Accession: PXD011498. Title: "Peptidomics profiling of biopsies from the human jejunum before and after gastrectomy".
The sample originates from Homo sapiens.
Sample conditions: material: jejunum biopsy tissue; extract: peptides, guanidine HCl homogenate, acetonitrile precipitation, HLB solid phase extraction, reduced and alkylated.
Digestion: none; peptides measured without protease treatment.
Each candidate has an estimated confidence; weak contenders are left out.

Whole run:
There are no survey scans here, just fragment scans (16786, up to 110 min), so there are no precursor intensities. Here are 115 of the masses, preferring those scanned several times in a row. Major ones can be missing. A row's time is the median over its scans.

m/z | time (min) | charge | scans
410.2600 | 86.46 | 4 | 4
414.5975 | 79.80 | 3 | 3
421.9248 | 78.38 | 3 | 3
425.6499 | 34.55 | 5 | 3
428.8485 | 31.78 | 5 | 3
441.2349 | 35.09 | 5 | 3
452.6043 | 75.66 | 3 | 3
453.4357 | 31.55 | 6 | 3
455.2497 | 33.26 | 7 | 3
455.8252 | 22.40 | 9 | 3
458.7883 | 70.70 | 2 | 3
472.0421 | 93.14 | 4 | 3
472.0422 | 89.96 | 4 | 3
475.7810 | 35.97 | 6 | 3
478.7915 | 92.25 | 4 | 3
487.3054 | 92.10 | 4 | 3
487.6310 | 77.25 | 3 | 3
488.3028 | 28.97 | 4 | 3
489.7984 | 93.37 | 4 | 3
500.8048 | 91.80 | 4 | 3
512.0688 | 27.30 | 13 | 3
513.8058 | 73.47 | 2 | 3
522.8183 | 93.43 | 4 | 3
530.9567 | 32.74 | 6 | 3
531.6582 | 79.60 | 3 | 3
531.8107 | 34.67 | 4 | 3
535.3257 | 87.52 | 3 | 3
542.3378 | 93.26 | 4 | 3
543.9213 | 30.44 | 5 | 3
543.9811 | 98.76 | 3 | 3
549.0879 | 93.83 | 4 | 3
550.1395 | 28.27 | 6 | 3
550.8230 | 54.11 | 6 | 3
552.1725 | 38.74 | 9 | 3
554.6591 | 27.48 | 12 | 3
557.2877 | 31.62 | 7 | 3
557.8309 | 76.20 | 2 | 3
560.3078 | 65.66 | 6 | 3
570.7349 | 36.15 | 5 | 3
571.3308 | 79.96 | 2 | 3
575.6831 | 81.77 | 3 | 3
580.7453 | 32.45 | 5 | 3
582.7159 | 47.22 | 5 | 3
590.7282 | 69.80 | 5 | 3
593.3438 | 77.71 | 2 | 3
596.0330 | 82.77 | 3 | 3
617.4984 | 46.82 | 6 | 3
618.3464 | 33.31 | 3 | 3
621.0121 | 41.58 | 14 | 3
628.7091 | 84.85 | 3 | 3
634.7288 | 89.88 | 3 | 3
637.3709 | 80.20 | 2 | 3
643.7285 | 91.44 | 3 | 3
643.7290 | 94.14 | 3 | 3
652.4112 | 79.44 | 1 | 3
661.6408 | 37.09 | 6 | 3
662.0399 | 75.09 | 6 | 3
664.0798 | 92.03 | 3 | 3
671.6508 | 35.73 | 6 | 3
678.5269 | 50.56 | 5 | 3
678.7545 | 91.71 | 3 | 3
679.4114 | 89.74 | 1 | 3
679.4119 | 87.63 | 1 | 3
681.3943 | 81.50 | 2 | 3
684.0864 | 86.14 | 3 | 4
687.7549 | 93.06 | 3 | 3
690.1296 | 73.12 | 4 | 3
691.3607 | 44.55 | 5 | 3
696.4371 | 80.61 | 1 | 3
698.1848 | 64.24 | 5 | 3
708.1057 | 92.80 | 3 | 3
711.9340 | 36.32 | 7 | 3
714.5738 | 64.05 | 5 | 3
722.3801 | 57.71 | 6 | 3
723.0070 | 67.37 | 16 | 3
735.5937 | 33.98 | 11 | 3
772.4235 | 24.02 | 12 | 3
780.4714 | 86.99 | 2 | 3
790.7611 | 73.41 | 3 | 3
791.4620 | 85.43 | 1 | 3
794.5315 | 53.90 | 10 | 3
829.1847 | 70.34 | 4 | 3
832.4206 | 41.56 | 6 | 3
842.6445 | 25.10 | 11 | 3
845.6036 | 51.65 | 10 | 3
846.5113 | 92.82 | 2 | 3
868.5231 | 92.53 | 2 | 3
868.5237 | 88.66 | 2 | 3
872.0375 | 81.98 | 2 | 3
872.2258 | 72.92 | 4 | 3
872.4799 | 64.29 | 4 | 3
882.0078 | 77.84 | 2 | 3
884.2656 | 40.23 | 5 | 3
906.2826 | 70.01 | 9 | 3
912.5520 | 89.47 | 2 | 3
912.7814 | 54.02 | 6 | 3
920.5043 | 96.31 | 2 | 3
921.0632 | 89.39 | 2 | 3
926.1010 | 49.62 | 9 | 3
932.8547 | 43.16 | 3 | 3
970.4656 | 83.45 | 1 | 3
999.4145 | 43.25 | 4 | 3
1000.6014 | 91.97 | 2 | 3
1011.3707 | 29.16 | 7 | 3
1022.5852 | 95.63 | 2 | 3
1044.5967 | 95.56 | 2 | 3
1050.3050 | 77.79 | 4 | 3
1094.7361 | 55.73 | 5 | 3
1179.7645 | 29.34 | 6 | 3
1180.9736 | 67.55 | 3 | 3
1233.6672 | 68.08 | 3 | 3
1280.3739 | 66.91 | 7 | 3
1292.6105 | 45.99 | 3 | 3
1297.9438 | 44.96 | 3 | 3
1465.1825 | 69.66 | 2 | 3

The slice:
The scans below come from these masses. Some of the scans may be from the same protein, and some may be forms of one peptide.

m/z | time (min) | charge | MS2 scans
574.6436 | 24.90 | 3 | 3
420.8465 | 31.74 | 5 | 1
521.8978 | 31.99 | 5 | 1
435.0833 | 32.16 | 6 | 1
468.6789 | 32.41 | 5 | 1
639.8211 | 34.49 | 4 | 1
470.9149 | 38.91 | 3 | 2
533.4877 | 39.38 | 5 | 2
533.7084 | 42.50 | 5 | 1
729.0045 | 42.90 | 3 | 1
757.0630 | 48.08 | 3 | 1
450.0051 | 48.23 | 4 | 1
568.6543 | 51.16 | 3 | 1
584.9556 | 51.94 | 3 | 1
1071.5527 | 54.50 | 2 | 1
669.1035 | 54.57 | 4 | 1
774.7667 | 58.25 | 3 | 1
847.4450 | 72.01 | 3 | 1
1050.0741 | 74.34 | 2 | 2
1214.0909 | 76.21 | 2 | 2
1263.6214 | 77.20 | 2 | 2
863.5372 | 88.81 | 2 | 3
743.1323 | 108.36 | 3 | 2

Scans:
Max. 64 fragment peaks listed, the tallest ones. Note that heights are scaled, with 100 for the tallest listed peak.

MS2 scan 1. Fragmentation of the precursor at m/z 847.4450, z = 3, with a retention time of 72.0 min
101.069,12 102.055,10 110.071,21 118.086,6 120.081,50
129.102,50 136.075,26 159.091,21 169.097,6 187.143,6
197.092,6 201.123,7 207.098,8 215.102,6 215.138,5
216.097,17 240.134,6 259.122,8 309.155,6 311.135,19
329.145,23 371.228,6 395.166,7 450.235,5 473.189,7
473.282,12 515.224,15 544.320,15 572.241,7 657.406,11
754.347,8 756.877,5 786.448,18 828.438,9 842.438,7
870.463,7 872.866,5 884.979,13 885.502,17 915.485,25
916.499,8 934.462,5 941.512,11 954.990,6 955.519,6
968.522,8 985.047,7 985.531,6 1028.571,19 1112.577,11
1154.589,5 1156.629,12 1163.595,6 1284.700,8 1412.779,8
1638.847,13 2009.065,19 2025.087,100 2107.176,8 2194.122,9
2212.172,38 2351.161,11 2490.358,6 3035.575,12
Candidate: (ac)-ATNWGSLLQDKQQLEELARQAV
Confidence in the match: 0.99
From: Glutathione synthetase (GSS, P48637)
Peak identities: 2212.172 is y19, 915.485 is y8, 329.145 is b3, 159.091 is imm(W), 2009.065 is y18-17, 311.135 is b3-18, 1028.571 is y9, 786.448 is y7, 216.097 is internal-TN, 515.224 is b4, 544.320 is y5, 1638.847 is y14-17, 884.979 is y15^2+, 1156.629 is y10, 473.282 is y4, 657.406 is y6, 941.512 is y16^2+, 1112.577 is b19^2+, 102.055 is imm(E), 828.438 is y14^2+, 1284.700 is y11, 1412.779 is y12, 754.347 is b7-18, 572.241 is b5, 201.123 is internal-SL, 985.047 is y17^2+, 197.092 is b2-18, 371.228 is internal-GSLL, 1163.595 is y20^2+, 118.086 is y1, 215.102 is b2, 756.877 is b13^2+, 1154.589 is y20-18^2+

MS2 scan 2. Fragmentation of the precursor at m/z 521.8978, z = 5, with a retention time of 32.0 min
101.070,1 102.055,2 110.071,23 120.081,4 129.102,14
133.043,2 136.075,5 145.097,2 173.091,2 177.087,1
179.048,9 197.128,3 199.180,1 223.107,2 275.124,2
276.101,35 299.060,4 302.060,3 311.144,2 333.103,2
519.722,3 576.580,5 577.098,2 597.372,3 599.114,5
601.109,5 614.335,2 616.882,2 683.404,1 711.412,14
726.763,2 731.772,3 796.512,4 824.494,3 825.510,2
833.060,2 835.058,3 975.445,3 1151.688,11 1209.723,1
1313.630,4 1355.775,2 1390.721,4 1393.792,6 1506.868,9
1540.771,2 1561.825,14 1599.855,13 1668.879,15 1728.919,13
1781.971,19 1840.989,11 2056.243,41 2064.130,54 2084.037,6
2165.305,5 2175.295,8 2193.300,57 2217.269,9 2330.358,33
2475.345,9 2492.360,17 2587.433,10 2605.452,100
Candidate: ILRVDNIIKAAPRKRVPDHHPC(cam)
Confidence in the match: 0.90
From: T-complex protein 1 subunit beta (CCT2, P78371)
Peak identities: 2605.452 is parent, 2193.300 is b19, 2056.243 is b18, 276.101 is y2, 2330.358 is b20, 110.071 is imm(H), 1781.971 is y15, 2492.360 is y21, 1668.879 is y14, 711.412 is b6, 2475.345 is y21-17, 179.048 is y1, 2175.295 is b19-18, 2165.305 is a19, 824.494 is b7, 731.772 is b19^3+, 597.372 is b5, 197.128 is internal-VP, 275.124 is internal-HH, 133.043 is imm(C(cam)), 199.180 is a2

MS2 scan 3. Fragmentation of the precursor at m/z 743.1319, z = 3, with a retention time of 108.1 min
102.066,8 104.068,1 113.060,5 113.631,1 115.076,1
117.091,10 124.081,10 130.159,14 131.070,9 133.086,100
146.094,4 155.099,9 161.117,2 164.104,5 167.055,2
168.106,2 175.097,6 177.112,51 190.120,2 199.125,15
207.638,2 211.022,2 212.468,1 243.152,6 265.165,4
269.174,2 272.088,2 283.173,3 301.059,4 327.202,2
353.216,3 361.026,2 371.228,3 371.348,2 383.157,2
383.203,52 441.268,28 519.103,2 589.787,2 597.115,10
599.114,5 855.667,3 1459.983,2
Candidate: no reliable match

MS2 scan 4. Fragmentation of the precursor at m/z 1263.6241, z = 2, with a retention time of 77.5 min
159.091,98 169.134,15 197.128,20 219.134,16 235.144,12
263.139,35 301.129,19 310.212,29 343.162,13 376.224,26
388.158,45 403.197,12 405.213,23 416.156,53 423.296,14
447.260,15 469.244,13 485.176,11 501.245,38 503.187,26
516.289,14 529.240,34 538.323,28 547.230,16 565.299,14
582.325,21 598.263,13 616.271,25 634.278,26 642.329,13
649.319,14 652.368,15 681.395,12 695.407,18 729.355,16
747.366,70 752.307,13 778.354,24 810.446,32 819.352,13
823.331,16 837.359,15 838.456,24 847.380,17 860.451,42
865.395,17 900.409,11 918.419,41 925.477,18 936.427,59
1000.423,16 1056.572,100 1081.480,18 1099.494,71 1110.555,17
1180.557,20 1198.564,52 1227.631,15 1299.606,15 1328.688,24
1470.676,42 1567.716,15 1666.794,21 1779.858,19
Candidate: VYLASDESAYVTGNPVIIDGGWSL
Confidence in the match: 0.99
From: Dehydrogenase/reductase SDR family member 6 (BDH2, Q9BUT1)
Peak identities: 1056.572 is y10, 159.091 is imm(W), 1099.494 is b10, 747.366 is y7, 936.427 is b9, 416.156 is internal-DGGW, 1198.564 is b11, 860.451 is y8, 1470.676 is b14, 918.419 is b9-18, 501.245 is y5-18, 263.139 is b2, 310.212 is internal-PVI, 538.323 is internal-PVIID, 376.224 is b3, 634.278 is y6, 616.271 is y6-18, 1328.688 is y13, 778.354 is b7, 405.213 is y3, 1666.794 is b16, 197.128 is internal-PV, 1180.557 is b11-18, 301.129 is internal-GGW, 1081.480 is b10-18, 865.395 is b8, 847.380 is b8-18, 729.355 is y7-18, 219.134 is y2, 1567.716 is b15, 447.260 is b4, 1227.631 is y12, 1299.606 is b12, 169.134 is internal-PV-28, 649.319 is b6, 423.296 is internal-PVII, 343.162 is internal-IDGG, 235.144 is a2

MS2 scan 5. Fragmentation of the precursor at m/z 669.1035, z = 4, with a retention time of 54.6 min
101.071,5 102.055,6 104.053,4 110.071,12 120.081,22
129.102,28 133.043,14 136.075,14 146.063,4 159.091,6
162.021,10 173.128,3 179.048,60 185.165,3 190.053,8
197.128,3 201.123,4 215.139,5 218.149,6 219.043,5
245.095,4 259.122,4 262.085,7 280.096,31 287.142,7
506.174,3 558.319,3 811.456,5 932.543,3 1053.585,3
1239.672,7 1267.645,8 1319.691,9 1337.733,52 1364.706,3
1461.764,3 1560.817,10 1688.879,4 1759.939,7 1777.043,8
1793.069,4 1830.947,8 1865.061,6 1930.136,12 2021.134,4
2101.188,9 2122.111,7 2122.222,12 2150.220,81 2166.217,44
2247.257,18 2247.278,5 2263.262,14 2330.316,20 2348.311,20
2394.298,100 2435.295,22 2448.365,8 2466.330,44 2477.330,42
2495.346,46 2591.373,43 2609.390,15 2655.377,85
Candidate: (ac)-MLSPKDILRKDLKLVHGYPM(ox)TC(cam)
Confidence in the match: 0.85
From: Sulfotransferase 1B1 (SULT1B1, O43704)
Peak identities: 2394.298 is b20, 2150.220 is b18, 179.048 is y1, 2495.346 is b21, 2477.330 is b21-18, 280.096 is y2, 2330.316 is b20-64, 133.043 is imm(C(cam)), 136.075 is imm(Y), 1930.136 is b16, 110.071 is imm(H), 2122.222 is a18, 287.142 is b2, 262.085 is y2-18, 1239.672 is b21-17^2+, 2247.278 is b19, 104.053 is imm(M), 146.063 is a1, 201.123 is internal-LS, 245.095 is internal-PM(ox), 1793.069 is b15, 506.174 is y4-18, 173.128 is internal-LS-28

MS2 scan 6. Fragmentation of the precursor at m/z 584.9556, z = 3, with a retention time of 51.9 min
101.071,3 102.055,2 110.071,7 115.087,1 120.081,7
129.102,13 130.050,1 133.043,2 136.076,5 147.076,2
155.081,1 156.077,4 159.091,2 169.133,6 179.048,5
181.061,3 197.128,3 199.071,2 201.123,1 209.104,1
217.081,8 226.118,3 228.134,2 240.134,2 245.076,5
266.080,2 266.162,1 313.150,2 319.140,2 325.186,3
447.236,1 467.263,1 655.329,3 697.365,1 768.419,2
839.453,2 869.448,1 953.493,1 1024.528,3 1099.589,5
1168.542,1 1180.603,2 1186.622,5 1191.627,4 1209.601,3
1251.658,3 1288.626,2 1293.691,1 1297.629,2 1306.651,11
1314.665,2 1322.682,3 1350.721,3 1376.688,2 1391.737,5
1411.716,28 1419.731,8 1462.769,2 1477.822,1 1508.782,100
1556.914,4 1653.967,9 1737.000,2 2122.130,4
Candidate: no peptide assigned

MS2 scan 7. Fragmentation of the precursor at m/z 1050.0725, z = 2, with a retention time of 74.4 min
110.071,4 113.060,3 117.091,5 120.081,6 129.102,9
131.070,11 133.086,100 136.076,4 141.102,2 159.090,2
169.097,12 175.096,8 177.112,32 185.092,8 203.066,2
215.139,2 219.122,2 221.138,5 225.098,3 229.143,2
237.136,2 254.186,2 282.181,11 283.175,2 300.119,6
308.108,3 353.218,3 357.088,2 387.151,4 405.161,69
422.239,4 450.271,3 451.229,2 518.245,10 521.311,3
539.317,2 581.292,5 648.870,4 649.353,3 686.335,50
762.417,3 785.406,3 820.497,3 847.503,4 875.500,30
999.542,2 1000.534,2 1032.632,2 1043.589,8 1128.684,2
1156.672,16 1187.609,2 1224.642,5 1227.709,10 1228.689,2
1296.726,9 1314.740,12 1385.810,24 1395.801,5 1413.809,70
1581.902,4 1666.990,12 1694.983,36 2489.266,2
Candidate: DIYTRLLPALASVPALPSDS
Confidence in the match: 0.99
From: Aminoacylase-1 (ACY1, Q03154)
Peak identities: 1413.809 is b13, 405.161 is y4, 686.335 is y7, 1694.983 is b16, 875.500 is b7, 1385.810 is a13, 1156.672 is b10, 169.097 is internal-PA, 1666.990 is a16, 1314.740 is b12, 282.181 is internal-LPA, 1227.709 is b11, 518.245 is y5, 1296.726 is b12-18, 1043.589 is b9, 185.092 is internal-PS, 300.119 is internal-PSD, 581.292 is internal-PALPSD, 1395.801 is b13-18, 1224.642 is y13, 648.870 is b12-18^2+, 136.076 is imm(Y), 1581.902 is b15, 847.503 is a7, 387.151 is y4-18, 353.218 is internal-PALA, 785.406 is y8, 762.417 is b6, 308.108 is y3, 141.102 is internal-PA-28, 539.317 is internal-PALASV, 203.066 is y2-18, 1128.684 is a10

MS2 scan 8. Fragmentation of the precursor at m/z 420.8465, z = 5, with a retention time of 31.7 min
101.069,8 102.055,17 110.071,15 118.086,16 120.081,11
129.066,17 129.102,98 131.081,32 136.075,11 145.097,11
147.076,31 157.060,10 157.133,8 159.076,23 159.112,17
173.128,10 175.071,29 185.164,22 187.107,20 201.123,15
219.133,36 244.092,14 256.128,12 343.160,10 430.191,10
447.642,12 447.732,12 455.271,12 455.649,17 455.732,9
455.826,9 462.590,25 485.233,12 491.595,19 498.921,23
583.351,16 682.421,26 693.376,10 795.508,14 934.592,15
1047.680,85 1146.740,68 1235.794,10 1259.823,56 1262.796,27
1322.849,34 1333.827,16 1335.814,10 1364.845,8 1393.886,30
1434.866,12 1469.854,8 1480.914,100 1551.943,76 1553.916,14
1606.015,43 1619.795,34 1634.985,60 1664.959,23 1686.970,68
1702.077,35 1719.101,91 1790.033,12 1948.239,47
Candidate: VSSSSTASASAKKIIVKHVTV
Confidence in the match: 0.99
From: Hydroxyacyl-coenzyme A dehydrogenase, mitochondrial (HADH, Q16836)
Peak identities: 1480.914 is y14, 1551.943 is y15, 1634.985 is y16-18, 219.133 is y2, 1322.849 is y12, 1393.886 is y13, 682.421 is y6, 187.107 is b2, 159.112 is a2, 118.086 is y1, 583.351 is y5, 110.071 is imm(H), 201.123 is y2-18, 795.508 is y7, 256.128 is b3-18, 343.160 is b4-18, 430.191 is b5-18

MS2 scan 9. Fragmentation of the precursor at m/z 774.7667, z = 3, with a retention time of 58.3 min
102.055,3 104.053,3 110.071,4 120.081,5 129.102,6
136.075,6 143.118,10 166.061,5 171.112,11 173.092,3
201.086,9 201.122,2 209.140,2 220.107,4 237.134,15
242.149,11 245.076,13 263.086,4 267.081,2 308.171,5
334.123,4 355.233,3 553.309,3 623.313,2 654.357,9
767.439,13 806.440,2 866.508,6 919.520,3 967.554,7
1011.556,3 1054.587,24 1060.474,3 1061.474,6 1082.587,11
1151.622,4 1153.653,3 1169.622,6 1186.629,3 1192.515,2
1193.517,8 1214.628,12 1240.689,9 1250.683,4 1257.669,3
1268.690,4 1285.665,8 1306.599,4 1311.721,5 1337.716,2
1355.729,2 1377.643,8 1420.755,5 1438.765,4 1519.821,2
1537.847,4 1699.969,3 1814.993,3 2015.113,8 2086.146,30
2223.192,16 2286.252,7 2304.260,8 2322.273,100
Candidate: VHASLDKFLASVSTVLTSKYR
Confidence in the match: 0.99
From: Hemoglobin subunit alpha (HBA1, P69905) (or a close relative)
Peak identities: 2322.273 is parent, 2086.146 is y19, 1054.587 is y9, 2223.192 is y20, 237.134 is b2, 767.439 is y6, 1082.587 is b10, 1240.689 is y11, 654.357 is y5, 2015.113 is y18, 967.554 is y8, 866.508 is y7, 136.075 is imm(Y), 1169.622 is b11, 120.081 is imm(F), 308.171 is b3, 1311.721 is y12, 1250.683 is b12-18, 1268.690 is b12, 1438.765 is b14-18, 1151.622 is b11-18, 110.071 is imm(H), 1011.556 is b9, 553.309 is y4, 1153.653 is y10, 1699.969 is y15, 1814.993 is y16, 209.140 is a2, 1355.729 is b13, 1337.716 is b13-18, 623.313 is b6, 201.122 is internal-SL

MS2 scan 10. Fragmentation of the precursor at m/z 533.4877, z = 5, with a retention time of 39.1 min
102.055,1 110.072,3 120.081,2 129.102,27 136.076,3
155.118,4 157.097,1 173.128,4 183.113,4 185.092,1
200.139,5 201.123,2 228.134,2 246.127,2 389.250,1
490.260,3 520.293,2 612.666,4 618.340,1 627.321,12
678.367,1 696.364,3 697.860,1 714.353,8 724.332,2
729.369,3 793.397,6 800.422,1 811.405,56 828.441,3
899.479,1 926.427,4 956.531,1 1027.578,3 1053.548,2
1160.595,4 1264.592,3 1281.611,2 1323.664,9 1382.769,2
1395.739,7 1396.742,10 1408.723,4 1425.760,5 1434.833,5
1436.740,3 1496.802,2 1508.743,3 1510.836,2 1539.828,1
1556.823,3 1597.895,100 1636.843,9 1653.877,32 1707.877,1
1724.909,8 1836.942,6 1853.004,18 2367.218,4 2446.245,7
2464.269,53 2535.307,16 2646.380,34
Candidate: KAPSGRMSIVKNLQNLDPSHRISD
Confidence in the match: 0.99
From: Cholecystokinin (CCK, P06307)
Peak identities: 811.405 is y7, 2464.269 is y22, 1853.004 is b17, 2535.307 is y23, 627.321 is y5, 1636.843 is y14, 714.353 is y6, 2446.245 is y22-18, 793.397 is y7-18, 200.139 is b2, 926.427 is y8, 183.113 is b2-17, 2367.218 is y21, 173.128 is internal-SI-28, 1508.743 is y13, 1027.578 is b10, 110.072 is imm(H), 490.260 is y4, 1264.592 is y11-17, 1281.611 is y11, 201.123 is internal-SI, 228.134 is internal-NL, 618.340 is b17^3+, 678.367 is internal-PSHRIS, 697.860 is y12^2+, 157.097 is internal-PS-28, 185.092 is internal-PS

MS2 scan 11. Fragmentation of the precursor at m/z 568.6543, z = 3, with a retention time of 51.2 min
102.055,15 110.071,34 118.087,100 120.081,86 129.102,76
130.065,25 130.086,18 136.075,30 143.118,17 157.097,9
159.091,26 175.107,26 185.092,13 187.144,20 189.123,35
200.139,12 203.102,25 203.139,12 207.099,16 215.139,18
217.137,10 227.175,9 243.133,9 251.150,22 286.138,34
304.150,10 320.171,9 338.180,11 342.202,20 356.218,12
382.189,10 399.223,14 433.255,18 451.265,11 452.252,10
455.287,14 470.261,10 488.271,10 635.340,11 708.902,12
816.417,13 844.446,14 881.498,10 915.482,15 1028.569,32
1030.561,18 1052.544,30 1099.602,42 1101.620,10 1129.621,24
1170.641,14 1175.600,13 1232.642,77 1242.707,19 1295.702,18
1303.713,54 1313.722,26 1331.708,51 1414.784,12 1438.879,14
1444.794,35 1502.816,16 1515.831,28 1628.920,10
Candidate: TTTLAFKFQHGVIAAV
Confidence in the match: 0.99
From: Proteasome subunit beta type-8 (PSMB8, P28062)
Peak identities: 118.087 is y1, 120.081 is imm(F), 1232.642 is b11, 129.102 is internal-GV-28, 1303.713 is a12, 1331.708 is b12, 1444.794 is b13, 189.123 is y2, 110.071 is imm(H), 286.138 is b3-18, 1515.831 is b14, 175.107 is a2, 203.102 is b2, 187.144 is internal-TL-28, 215.139 is internal-TL, 399.223 is b4-18, 185.092 is b2-18, 635.340 is b6, 304.150 is b3, 488.271 is b5, 470.261 is b5-18, 157.097 is internal-GV

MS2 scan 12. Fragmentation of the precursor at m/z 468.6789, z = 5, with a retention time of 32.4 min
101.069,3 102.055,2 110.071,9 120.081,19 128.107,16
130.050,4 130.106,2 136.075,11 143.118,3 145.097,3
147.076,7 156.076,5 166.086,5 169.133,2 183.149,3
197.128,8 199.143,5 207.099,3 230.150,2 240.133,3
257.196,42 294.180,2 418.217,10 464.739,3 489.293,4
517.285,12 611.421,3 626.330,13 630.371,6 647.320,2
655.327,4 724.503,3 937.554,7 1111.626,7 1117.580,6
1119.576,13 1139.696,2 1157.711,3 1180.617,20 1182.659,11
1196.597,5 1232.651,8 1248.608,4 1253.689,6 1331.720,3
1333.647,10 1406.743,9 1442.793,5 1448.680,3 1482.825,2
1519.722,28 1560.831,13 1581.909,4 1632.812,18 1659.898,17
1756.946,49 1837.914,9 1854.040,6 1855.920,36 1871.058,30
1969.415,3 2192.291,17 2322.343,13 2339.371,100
Candidate: RFNVLKVTKAAGTKKQFQKF
Confidence in the match: 0.90
From: Small ribosomal subunit protein uS17 (RPS11, P62280)
Peak identities: 2339.371 is parent, 120.081 is imm(F), 517.285 is b4, 1182.659 is y10, 418.217 is b3, 1111.626 is y9, 1253.689 is y11, 630.371 is b5, 166.086 is y1, 1581.909 is y14, 489.293 is a4, 1157.711 is b10, 101.069 is imm(Q), 1482.825 is y13, 294.180 is y2, 1139.696 is b10-18

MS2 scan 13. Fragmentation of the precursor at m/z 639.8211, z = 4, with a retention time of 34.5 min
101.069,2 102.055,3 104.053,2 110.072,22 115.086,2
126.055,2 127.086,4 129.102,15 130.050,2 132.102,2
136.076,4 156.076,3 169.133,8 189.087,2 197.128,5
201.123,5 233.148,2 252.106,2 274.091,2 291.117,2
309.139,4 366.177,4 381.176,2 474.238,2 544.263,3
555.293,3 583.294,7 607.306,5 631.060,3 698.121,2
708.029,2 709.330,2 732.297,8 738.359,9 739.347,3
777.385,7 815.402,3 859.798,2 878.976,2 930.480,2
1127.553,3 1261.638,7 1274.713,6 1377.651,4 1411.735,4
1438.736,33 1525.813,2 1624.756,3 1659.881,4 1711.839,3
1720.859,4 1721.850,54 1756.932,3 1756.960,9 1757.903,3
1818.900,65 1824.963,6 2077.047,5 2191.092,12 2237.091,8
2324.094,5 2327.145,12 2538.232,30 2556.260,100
Candidate: DLHNHDLGENHHLRVSFSKSTI
Confidence in the match: 0.90
From: Polypyrimidine tract-binding protein 1 (PTBP1, P26599)
Peak identities: 2556.260 is parent, 110.072 is imm(H), 2191.092 is y19, 732.297 is b6, 2237.091 is b19, 1274.713 is y11, 1824.963 is y16, 201.123 is a2, 2077.047 is y18, 2324.094 is b20, 309.139 is b5^2+, 366.177 is b3, 102.055 is imm(E), 1525.813 is y13, 233.148 is y2, 132.102 is y1

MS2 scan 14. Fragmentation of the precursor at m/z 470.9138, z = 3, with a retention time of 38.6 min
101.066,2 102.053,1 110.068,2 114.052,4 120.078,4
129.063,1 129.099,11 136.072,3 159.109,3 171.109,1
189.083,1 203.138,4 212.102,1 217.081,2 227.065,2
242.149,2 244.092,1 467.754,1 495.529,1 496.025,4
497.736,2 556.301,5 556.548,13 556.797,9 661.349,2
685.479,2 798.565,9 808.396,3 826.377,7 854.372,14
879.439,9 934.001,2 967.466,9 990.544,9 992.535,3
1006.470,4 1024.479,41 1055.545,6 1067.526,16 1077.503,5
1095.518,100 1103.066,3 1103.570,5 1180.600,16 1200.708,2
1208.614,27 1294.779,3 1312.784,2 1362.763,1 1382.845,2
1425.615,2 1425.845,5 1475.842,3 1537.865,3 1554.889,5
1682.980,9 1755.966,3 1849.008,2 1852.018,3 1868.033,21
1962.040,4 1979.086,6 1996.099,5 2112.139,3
Candidate: TDGESRAHLGALLA
Confidence in the match: 0.98
From: Cholecystokinin (CCK, P06307)
Peak identities: 1095.518 is b11, 1024.479 is b10, 1208.614 is b12, 1067.526 is a11, 1180.600 is a12, 854.372 is b8, 967.466 is b9, 826.377 is a8, 1077.503 is b11-18, 203.138 is y2, 1006.470 is b10-18, 110.068 is imm(H), 217.081 is b2, 242.149 is internal-LGA, 661.349 is b13^2+

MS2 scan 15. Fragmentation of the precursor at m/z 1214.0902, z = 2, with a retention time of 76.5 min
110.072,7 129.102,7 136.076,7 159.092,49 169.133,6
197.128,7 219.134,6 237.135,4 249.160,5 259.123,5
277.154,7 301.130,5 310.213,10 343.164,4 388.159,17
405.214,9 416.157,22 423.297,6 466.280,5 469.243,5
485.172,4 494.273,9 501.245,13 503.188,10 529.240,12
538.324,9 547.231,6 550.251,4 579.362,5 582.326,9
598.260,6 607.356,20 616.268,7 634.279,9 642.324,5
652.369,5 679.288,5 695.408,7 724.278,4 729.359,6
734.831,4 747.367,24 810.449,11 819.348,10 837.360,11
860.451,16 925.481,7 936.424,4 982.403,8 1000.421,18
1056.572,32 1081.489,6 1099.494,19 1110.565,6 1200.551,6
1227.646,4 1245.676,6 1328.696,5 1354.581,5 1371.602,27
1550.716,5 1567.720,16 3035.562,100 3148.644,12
Compared with scan 4, the neutral mass is about 99.07 Da lighter. Shared peaks include scan 4's y2, y3, y6, y7, y8, y10, y12 and y13. Moved by the same mass: that scan's b3 to 277.154 (b2 here), b6 to 550.251 (b5 here), b7 to 679.288 (b6 here), b9 to 837.360 (b8 here), b10 to 1000.421 (b9 here).
Candidate: YLASDESAYVTGNPVIIDGGWSL
Confidence in the match: 0.99
From: Dehydrogenase/reductase SDR family member 6 (BDH2, Q9BUT1)
Peak identities: 159.092 is imm(W), 1056.572 is y10, 1371.602 is b13, 747.367 is y7, 416.157 is internal-DGGW, 1099.494 is b10, 1000.421 is b9, 388.159 is internal-GGWS, 860.451 is y8, 1567.720 is b15, 501.245 is y5-18, 837.360 is b8, 310.213 is internal-PVI, 819.348 is b8-18, 634.279 is y6, 538.324 is internal-PVIID, 405.214 is y3, 982.403 is b9-18, 197.128 is internal-PV, 616.268 is y6-18, 136.076 is imm(Y), 277.154 is b2, 1200.551 is b11, 423.297 is internal-PVII, 219.134 is y2, 729.359 is y7-18, 169.133 is internal-PV-28, 1081.489 is b10-18, 301.130 is internal-GGW, 1328.696 is y13, 679.288 is b6, 1550.716 is b15-17, 249.160 is a2, 1354.581 is b13-17, 343.164 is internal-IDGG, 550.251 is b5, 1227.646 is y12

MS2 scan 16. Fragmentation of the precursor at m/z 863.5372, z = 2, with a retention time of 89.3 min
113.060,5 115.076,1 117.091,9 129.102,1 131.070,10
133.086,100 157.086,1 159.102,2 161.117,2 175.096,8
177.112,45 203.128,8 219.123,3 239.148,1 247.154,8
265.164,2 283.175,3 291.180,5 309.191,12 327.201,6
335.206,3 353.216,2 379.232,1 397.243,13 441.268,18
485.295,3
Candidate: not identified

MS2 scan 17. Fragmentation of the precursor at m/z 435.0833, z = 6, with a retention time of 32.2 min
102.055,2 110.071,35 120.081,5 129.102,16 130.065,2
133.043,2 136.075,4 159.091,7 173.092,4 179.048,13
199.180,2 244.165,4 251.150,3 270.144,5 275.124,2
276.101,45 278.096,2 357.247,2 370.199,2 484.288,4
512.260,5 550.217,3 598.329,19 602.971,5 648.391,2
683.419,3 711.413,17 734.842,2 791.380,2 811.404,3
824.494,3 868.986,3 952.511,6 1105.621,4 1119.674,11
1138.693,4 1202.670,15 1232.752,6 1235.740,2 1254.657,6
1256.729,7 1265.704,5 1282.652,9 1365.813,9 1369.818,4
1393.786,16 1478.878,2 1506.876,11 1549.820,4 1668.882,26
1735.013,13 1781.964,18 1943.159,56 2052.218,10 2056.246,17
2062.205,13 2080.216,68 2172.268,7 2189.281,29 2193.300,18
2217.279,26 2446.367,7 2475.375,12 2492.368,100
The same neutral mass as scan 2, in a different charge state and at about the same time. Recurring here: scan 2's b7, b18, b19, y1, y2, y14, y15 and y21.
Candidate: ILRVDNIIKAAPRKRVPDHHPC(cam)
Confidence in the match: 0.90
From: T-complex protein 1 subunit beta (CCT2, P78371)
Peak identities: 2492.368 is y21, 276.101 is y2, 110.071 is imm(H), 1668.882 is y14, 1781.964 is y15, 2193.300 is b19, 2056.246 is b18, 711.413 is b6, 179.048 is y1, 484.288 is internal-LRVD, 824.494 is b7, 683.419 is a6, 550.217 is y4, 275.124 is internal-HH, 133.043 is imm(C(cam)), 199.180 is a2

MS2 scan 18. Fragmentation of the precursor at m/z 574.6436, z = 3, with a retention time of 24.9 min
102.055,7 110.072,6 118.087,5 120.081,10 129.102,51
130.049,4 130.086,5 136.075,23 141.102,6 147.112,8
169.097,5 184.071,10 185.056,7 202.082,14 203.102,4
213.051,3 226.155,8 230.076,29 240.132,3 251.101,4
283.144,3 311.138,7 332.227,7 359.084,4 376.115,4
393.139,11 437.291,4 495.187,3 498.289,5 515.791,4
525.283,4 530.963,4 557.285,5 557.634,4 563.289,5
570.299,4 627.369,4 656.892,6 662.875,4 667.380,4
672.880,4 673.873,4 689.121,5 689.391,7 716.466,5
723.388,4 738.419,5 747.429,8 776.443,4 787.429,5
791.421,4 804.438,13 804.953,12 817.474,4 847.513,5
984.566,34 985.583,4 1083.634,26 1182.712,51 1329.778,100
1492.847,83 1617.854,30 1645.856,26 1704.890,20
Candidate: NDYFVVHMKQKGKK
Confidence in the match: 0.99
From: Protein S100-A10 (S100A10, P60903)
Peak identities: 1329.778 is y11, 1492.847 is y12, 129.102 is y1-18, 1182.712 is y10, 984.566 is y8, 230.076 is b2, 1083.634 is y9, 136.075 is imm(Y), 202.082 is a2, 804.438 is y13^2+, 393.139 is b3, 120.081 is imm(F), 147.112 is y1, 332.227 is y3, 311.138 is internal-YF, 110.072 is imm(H), 130.086 is y1-17, 847.513 is y7, 498.289 is y12^3+, 716.466 is y6, 738.419 is y12-17^2+, 376.115 is b3-17, 213.051 is b2-17, 283.144 is internal-YF-28

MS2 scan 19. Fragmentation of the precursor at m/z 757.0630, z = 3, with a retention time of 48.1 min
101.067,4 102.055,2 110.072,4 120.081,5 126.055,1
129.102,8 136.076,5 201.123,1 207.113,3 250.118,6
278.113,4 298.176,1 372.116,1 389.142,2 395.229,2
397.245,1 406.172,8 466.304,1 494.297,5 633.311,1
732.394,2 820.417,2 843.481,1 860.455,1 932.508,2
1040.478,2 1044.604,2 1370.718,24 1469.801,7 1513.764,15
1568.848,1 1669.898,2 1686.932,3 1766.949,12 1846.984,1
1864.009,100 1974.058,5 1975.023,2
Candidate: NYQPPTVVPGGDLAKVQRAVC(cam)
Confidence in the match: 0.99
From: Tubulin alpha-1A chain (TUBA1A, Q71U36) (or a close relative)
Peak identities: 1864.009 is y18, 1370.718 is y13, 1766.949 is y17, 406.172 is b3, 1469.801 is y14, 250.118 is a2, 494.297 is internal-PPTVV, 136.076 is imm(Y), 1974.058 is b19-18, 278.113 is b2, 395.229 is internal-PPTV, 732.394 is y6, 1044.604 is y9, 1975.023 is b19-17, 1669.898 is y16, 932.508 is y18^2+, 389.142 is b3-17, 1846.984 is y18-17, 1568.848 is y15, 201.123 is internal-TV, 397.245 is internal-PTVV, 633.311 is y5, 298.176 is internal-PTV

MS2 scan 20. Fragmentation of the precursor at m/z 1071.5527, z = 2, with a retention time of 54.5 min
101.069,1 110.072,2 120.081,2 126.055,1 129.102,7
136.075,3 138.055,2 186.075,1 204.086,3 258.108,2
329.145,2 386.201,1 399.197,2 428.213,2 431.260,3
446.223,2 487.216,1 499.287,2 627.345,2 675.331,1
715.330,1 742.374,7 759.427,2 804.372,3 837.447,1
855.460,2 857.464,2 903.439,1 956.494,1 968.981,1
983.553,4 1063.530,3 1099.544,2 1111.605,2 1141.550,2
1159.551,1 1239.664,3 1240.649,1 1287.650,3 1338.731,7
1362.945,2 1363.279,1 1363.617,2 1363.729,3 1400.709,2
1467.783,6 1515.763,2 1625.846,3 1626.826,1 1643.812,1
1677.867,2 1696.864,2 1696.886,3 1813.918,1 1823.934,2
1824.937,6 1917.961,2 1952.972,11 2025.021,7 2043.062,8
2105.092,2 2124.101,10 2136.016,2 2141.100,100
Candidate: (ac)-ASKGLQDLKQQVEGTAQEAV
Confidence in the match: 0.99
From: Adipogenesis regulatory factor (ADIRF, Q15847)
Peak identities: 1338.731 is b12, 742.374 is b7, 2025.021 is b19, 1467.783 is b13, 1824.937 is b17, 983.553 is b9, 804.372 is y8, 1287.650 is y12, 1239.664 is b11, 1625.846 is b15, 1696.886 is b16, 329.145 is internal-AQE, 855.460 is b8, 627.345 is b6, 446.223 is y4, 1111.605 is b10, 1141.550 is y11-18, 499.287 is b5, 428.213 is y4-18, 1515.763 is y14, 903.439 is y9, 1159.551 is y11, 1813.918 is y17, 1643.812 is y15, 101.069 is imm(Q), 386.201 is b4, 837.447 is b8-18, 675.331 is y7, 968.981 is b18-17^2+

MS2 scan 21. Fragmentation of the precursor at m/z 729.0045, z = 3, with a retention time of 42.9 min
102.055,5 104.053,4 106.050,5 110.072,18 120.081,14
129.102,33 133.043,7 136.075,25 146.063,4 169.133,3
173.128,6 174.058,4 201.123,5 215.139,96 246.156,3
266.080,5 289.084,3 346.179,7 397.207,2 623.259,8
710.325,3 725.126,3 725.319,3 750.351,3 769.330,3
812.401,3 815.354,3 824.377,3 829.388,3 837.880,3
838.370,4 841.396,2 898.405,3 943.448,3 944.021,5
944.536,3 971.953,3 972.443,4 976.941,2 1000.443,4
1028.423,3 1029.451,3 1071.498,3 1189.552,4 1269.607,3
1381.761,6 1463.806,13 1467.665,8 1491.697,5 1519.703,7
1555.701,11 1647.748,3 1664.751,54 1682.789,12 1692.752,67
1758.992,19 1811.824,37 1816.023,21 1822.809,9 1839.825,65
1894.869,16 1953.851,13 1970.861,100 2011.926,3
Candidate: (ac)-MDSKHQC(cam)VKLNDGHFMPV
Confidence in the match: 0.99
From: Aldo-keto reductase family 1 member C3 (AKR1C3, P42330)
Peak identities: 1970.861 is b16, 215.139 is y2, 1692.752 is b14, 1839.825 is b15, 1664.751 is y14-17, 1811.824 is a15, 110.072 is imm(H), 120.081 is imm(F), 1953.851 is b16-17, 1555.701 is b13, 1822.809 is b15-17, 623.259 is b5-18, 346.179 is y3, 133.043 is imm(C(cam)), 146.063 is a1, 174.058 is b1, 104.053 is imm(M), 838.370 is b14-17^2+, 1269.607 is b10, 2011.926 is y17, 769.330 is b6, 289.084 is b2, 1028.423 is b8, 837.880 is b14-18^2+, 841.396 is y14^2+

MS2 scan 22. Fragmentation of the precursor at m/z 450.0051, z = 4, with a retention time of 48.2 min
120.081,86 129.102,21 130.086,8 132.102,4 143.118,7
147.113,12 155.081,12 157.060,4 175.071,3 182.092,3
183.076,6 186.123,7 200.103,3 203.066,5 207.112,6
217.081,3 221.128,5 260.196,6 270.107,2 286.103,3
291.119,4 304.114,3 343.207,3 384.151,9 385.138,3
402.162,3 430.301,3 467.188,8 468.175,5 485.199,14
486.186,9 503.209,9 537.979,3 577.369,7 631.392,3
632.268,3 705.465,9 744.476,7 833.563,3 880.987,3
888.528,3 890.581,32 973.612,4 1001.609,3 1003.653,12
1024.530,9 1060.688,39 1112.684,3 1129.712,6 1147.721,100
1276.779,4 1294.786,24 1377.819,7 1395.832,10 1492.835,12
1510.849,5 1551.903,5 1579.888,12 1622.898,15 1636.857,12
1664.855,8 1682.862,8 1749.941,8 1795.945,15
Candidate: QASDTFSGIGKKFGLLK
Confidence in the match: 0.99
From: Adipogenesis regulatory factor (ADIRF, Q15847)
Peak identities: 1147.721 is y11, 120.081 is imm(F), 1060.688 is y10, 890.581 is y8, 1294.786 is y12, 129.102 is y1-18, 485.199 is b5-18, 1579.888 is y15-18, 147.113 is y1, 1395.832 is y13, 503.209 is b5, 384.151 is b4-18, 705.465 is y6, 486.186 is b5-17, 130.086 is y1-17, 1377.819 is y13-18, 577.369 is y5, 186.123 is internal-GK, 1129.712 is y11-18, 260.196 is y2, 183.076 is b2-17, 1510.849 is y14, 203.066 is internal-SD, 1276.779 is y12-18, 833.563 is y7, 430.301 is y4, 182.092 is b2-18, 200.103 is b2, 632.268 is b6-18, 286.103 is internal-SDT-18, 304.114 is internal-SDT, 402.162 is b4, 175.071 is internal-SD-28, 217.081 is internal-DT, 385.138 is b4-17, 270.107 is b3-17

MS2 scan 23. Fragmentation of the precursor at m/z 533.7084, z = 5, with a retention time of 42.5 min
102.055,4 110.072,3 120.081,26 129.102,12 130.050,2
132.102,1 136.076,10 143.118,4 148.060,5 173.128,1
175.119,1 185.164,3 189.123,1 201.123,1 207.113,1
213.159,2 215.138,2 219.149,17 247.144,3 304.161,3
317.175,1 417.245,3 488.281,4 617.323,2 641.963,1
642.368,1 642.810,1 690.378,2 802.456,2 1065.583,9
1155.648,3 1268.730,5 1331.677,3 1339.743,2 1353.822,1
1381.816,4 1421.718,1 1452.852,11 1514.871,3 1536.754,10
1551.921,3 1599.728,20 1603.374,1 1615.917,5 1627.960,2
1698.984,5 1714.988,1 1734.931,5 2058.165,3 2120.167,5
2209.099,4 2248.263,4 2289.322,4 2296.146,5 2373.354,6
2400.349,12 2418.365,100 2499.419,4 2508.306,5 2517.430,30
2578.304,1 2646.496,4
Candidate: FVGIKKKEERADLIAYLKKATNE
Confidence in the match: 0.90
From: Cytochrome c (CYCS, P99999)
Peak identities: 2418.365 is y21, 2517.430 is b22, 120.081 is imm(F), 219.149 is a2, 2400.349 is y21-18, 136.076 is imm(Y), 1268.730 is b11-18, 148.060 is y1, 1698.984 is b15, 1734.931 is y15, 2120.167 is y18, 2248.263 is y19, 102.055 is imm(E), 2499.419 is b22-18, 1514.871 is b13, 417.245 is b4, 247.144 is b2, 304.161 is b3, 1627.960 is b14, 130.050 is y1-18, 690.378 is y6

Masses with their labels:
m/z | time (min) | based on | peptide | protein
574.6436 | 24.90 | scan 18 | NDYFVVHMKQKGKK | S100A10
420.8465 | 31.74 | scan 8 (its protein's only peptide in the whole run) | VSSSSTASASAKKIIVKHVTV | HADH (rests on one peptide)
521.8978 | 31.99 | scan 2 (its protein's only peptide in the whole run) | ILRVDNIIKAAPRKRVPDHHPC(cam) | CCT2 (rests on one peptide)
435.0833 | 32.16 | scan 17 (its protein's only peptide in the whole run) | ILRVDNIIKAAPRKRVPDHHPC(cam) | CCT2 (rests on one peptide)
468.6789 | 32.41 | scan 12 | RFNVLKVTKAAGTKKQFQKF | RPS11
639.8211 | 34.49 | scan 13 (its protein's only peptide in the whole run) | DLHNHDLGENHHLRVSFSKSTI | PTBP1 (rests on one peptide)
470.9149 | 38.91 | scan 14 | TDGESRAHLGALLA | CCK
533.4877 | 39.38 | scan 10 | KAPSGRMSIVKNLQNLDPSHRISD | CCK
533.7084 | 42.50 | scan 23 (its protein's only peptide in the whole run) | FVGIKKKEERADLIAYLKKATNE | CYCS (rests on one peptide)
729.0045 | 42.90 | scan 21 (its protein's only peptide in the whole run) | (ac)-MDSKHQC(cam)VKLNDGHFMPV | AKR1C3 (rests on one peptide)
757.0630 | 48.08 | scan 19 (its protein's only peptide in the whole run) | NYQPPTVVPGGDLAKVQRAVC(cam) | TUBA1A (or a close relative) (rests on one peptide)
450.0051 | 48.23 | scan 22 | QASDTFSGIGKKFGLLK | ADIRF
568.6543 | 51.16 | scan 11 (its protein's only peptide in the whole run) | TTTLAFKFQHGVIAAV | PSMB8 (rests on one peptide)
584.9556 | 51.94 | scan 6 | unassigned | -
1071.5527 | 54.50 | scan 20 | (ac)-ASKGLQDLKQQVEGTAQEAV | ADIRF
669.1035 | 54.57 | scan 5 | (ac)-MLSPKDILRKDLKLVHGYPM(ox)TC(cam) | SULT1B1
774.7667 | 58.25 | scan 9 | VHASLDKFLASVSTVLTSKYR | HBA1 (or a close relative)
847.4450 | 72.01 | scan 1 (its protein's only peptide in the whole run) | (ac)-ATNWGSLLQDKQQLEELARQAV | GSS (rests on one peptide)
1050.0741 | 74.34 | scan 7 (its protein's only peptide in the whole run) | DIYTRLLPALASVPALPSDS | ACY1 (rests on one peptide)
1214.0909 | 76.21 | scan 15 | YLASDESAYVTGNPVIIDGGWSL | BDH2
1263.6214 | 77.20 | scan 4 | VYLASDESAYVTGNPVIIDGGWSL | BDH2
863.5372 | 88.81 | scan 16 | unassigned | -
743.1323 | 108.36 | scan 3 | unassigned | -

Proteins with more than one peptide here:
- Scans 4 and 15: 2 peptides of Dehydrogenase/reductase SDR family member 6 (BDH2, Q9BUT1). These scans cover residues 222-245 of its 245 residues.
- Scans 10 and 14: 2 peptides of Cholecystokinin (CCK, P06307). These scans cover residues 50-63 and 71-94 of its 115 residues.
- Scans 20 and 22: 2 peptides of Adipogenesis regulatory factor (ADIRF, Q15847). These scans cover residues 2-21 and 60-76 of its 76 residues.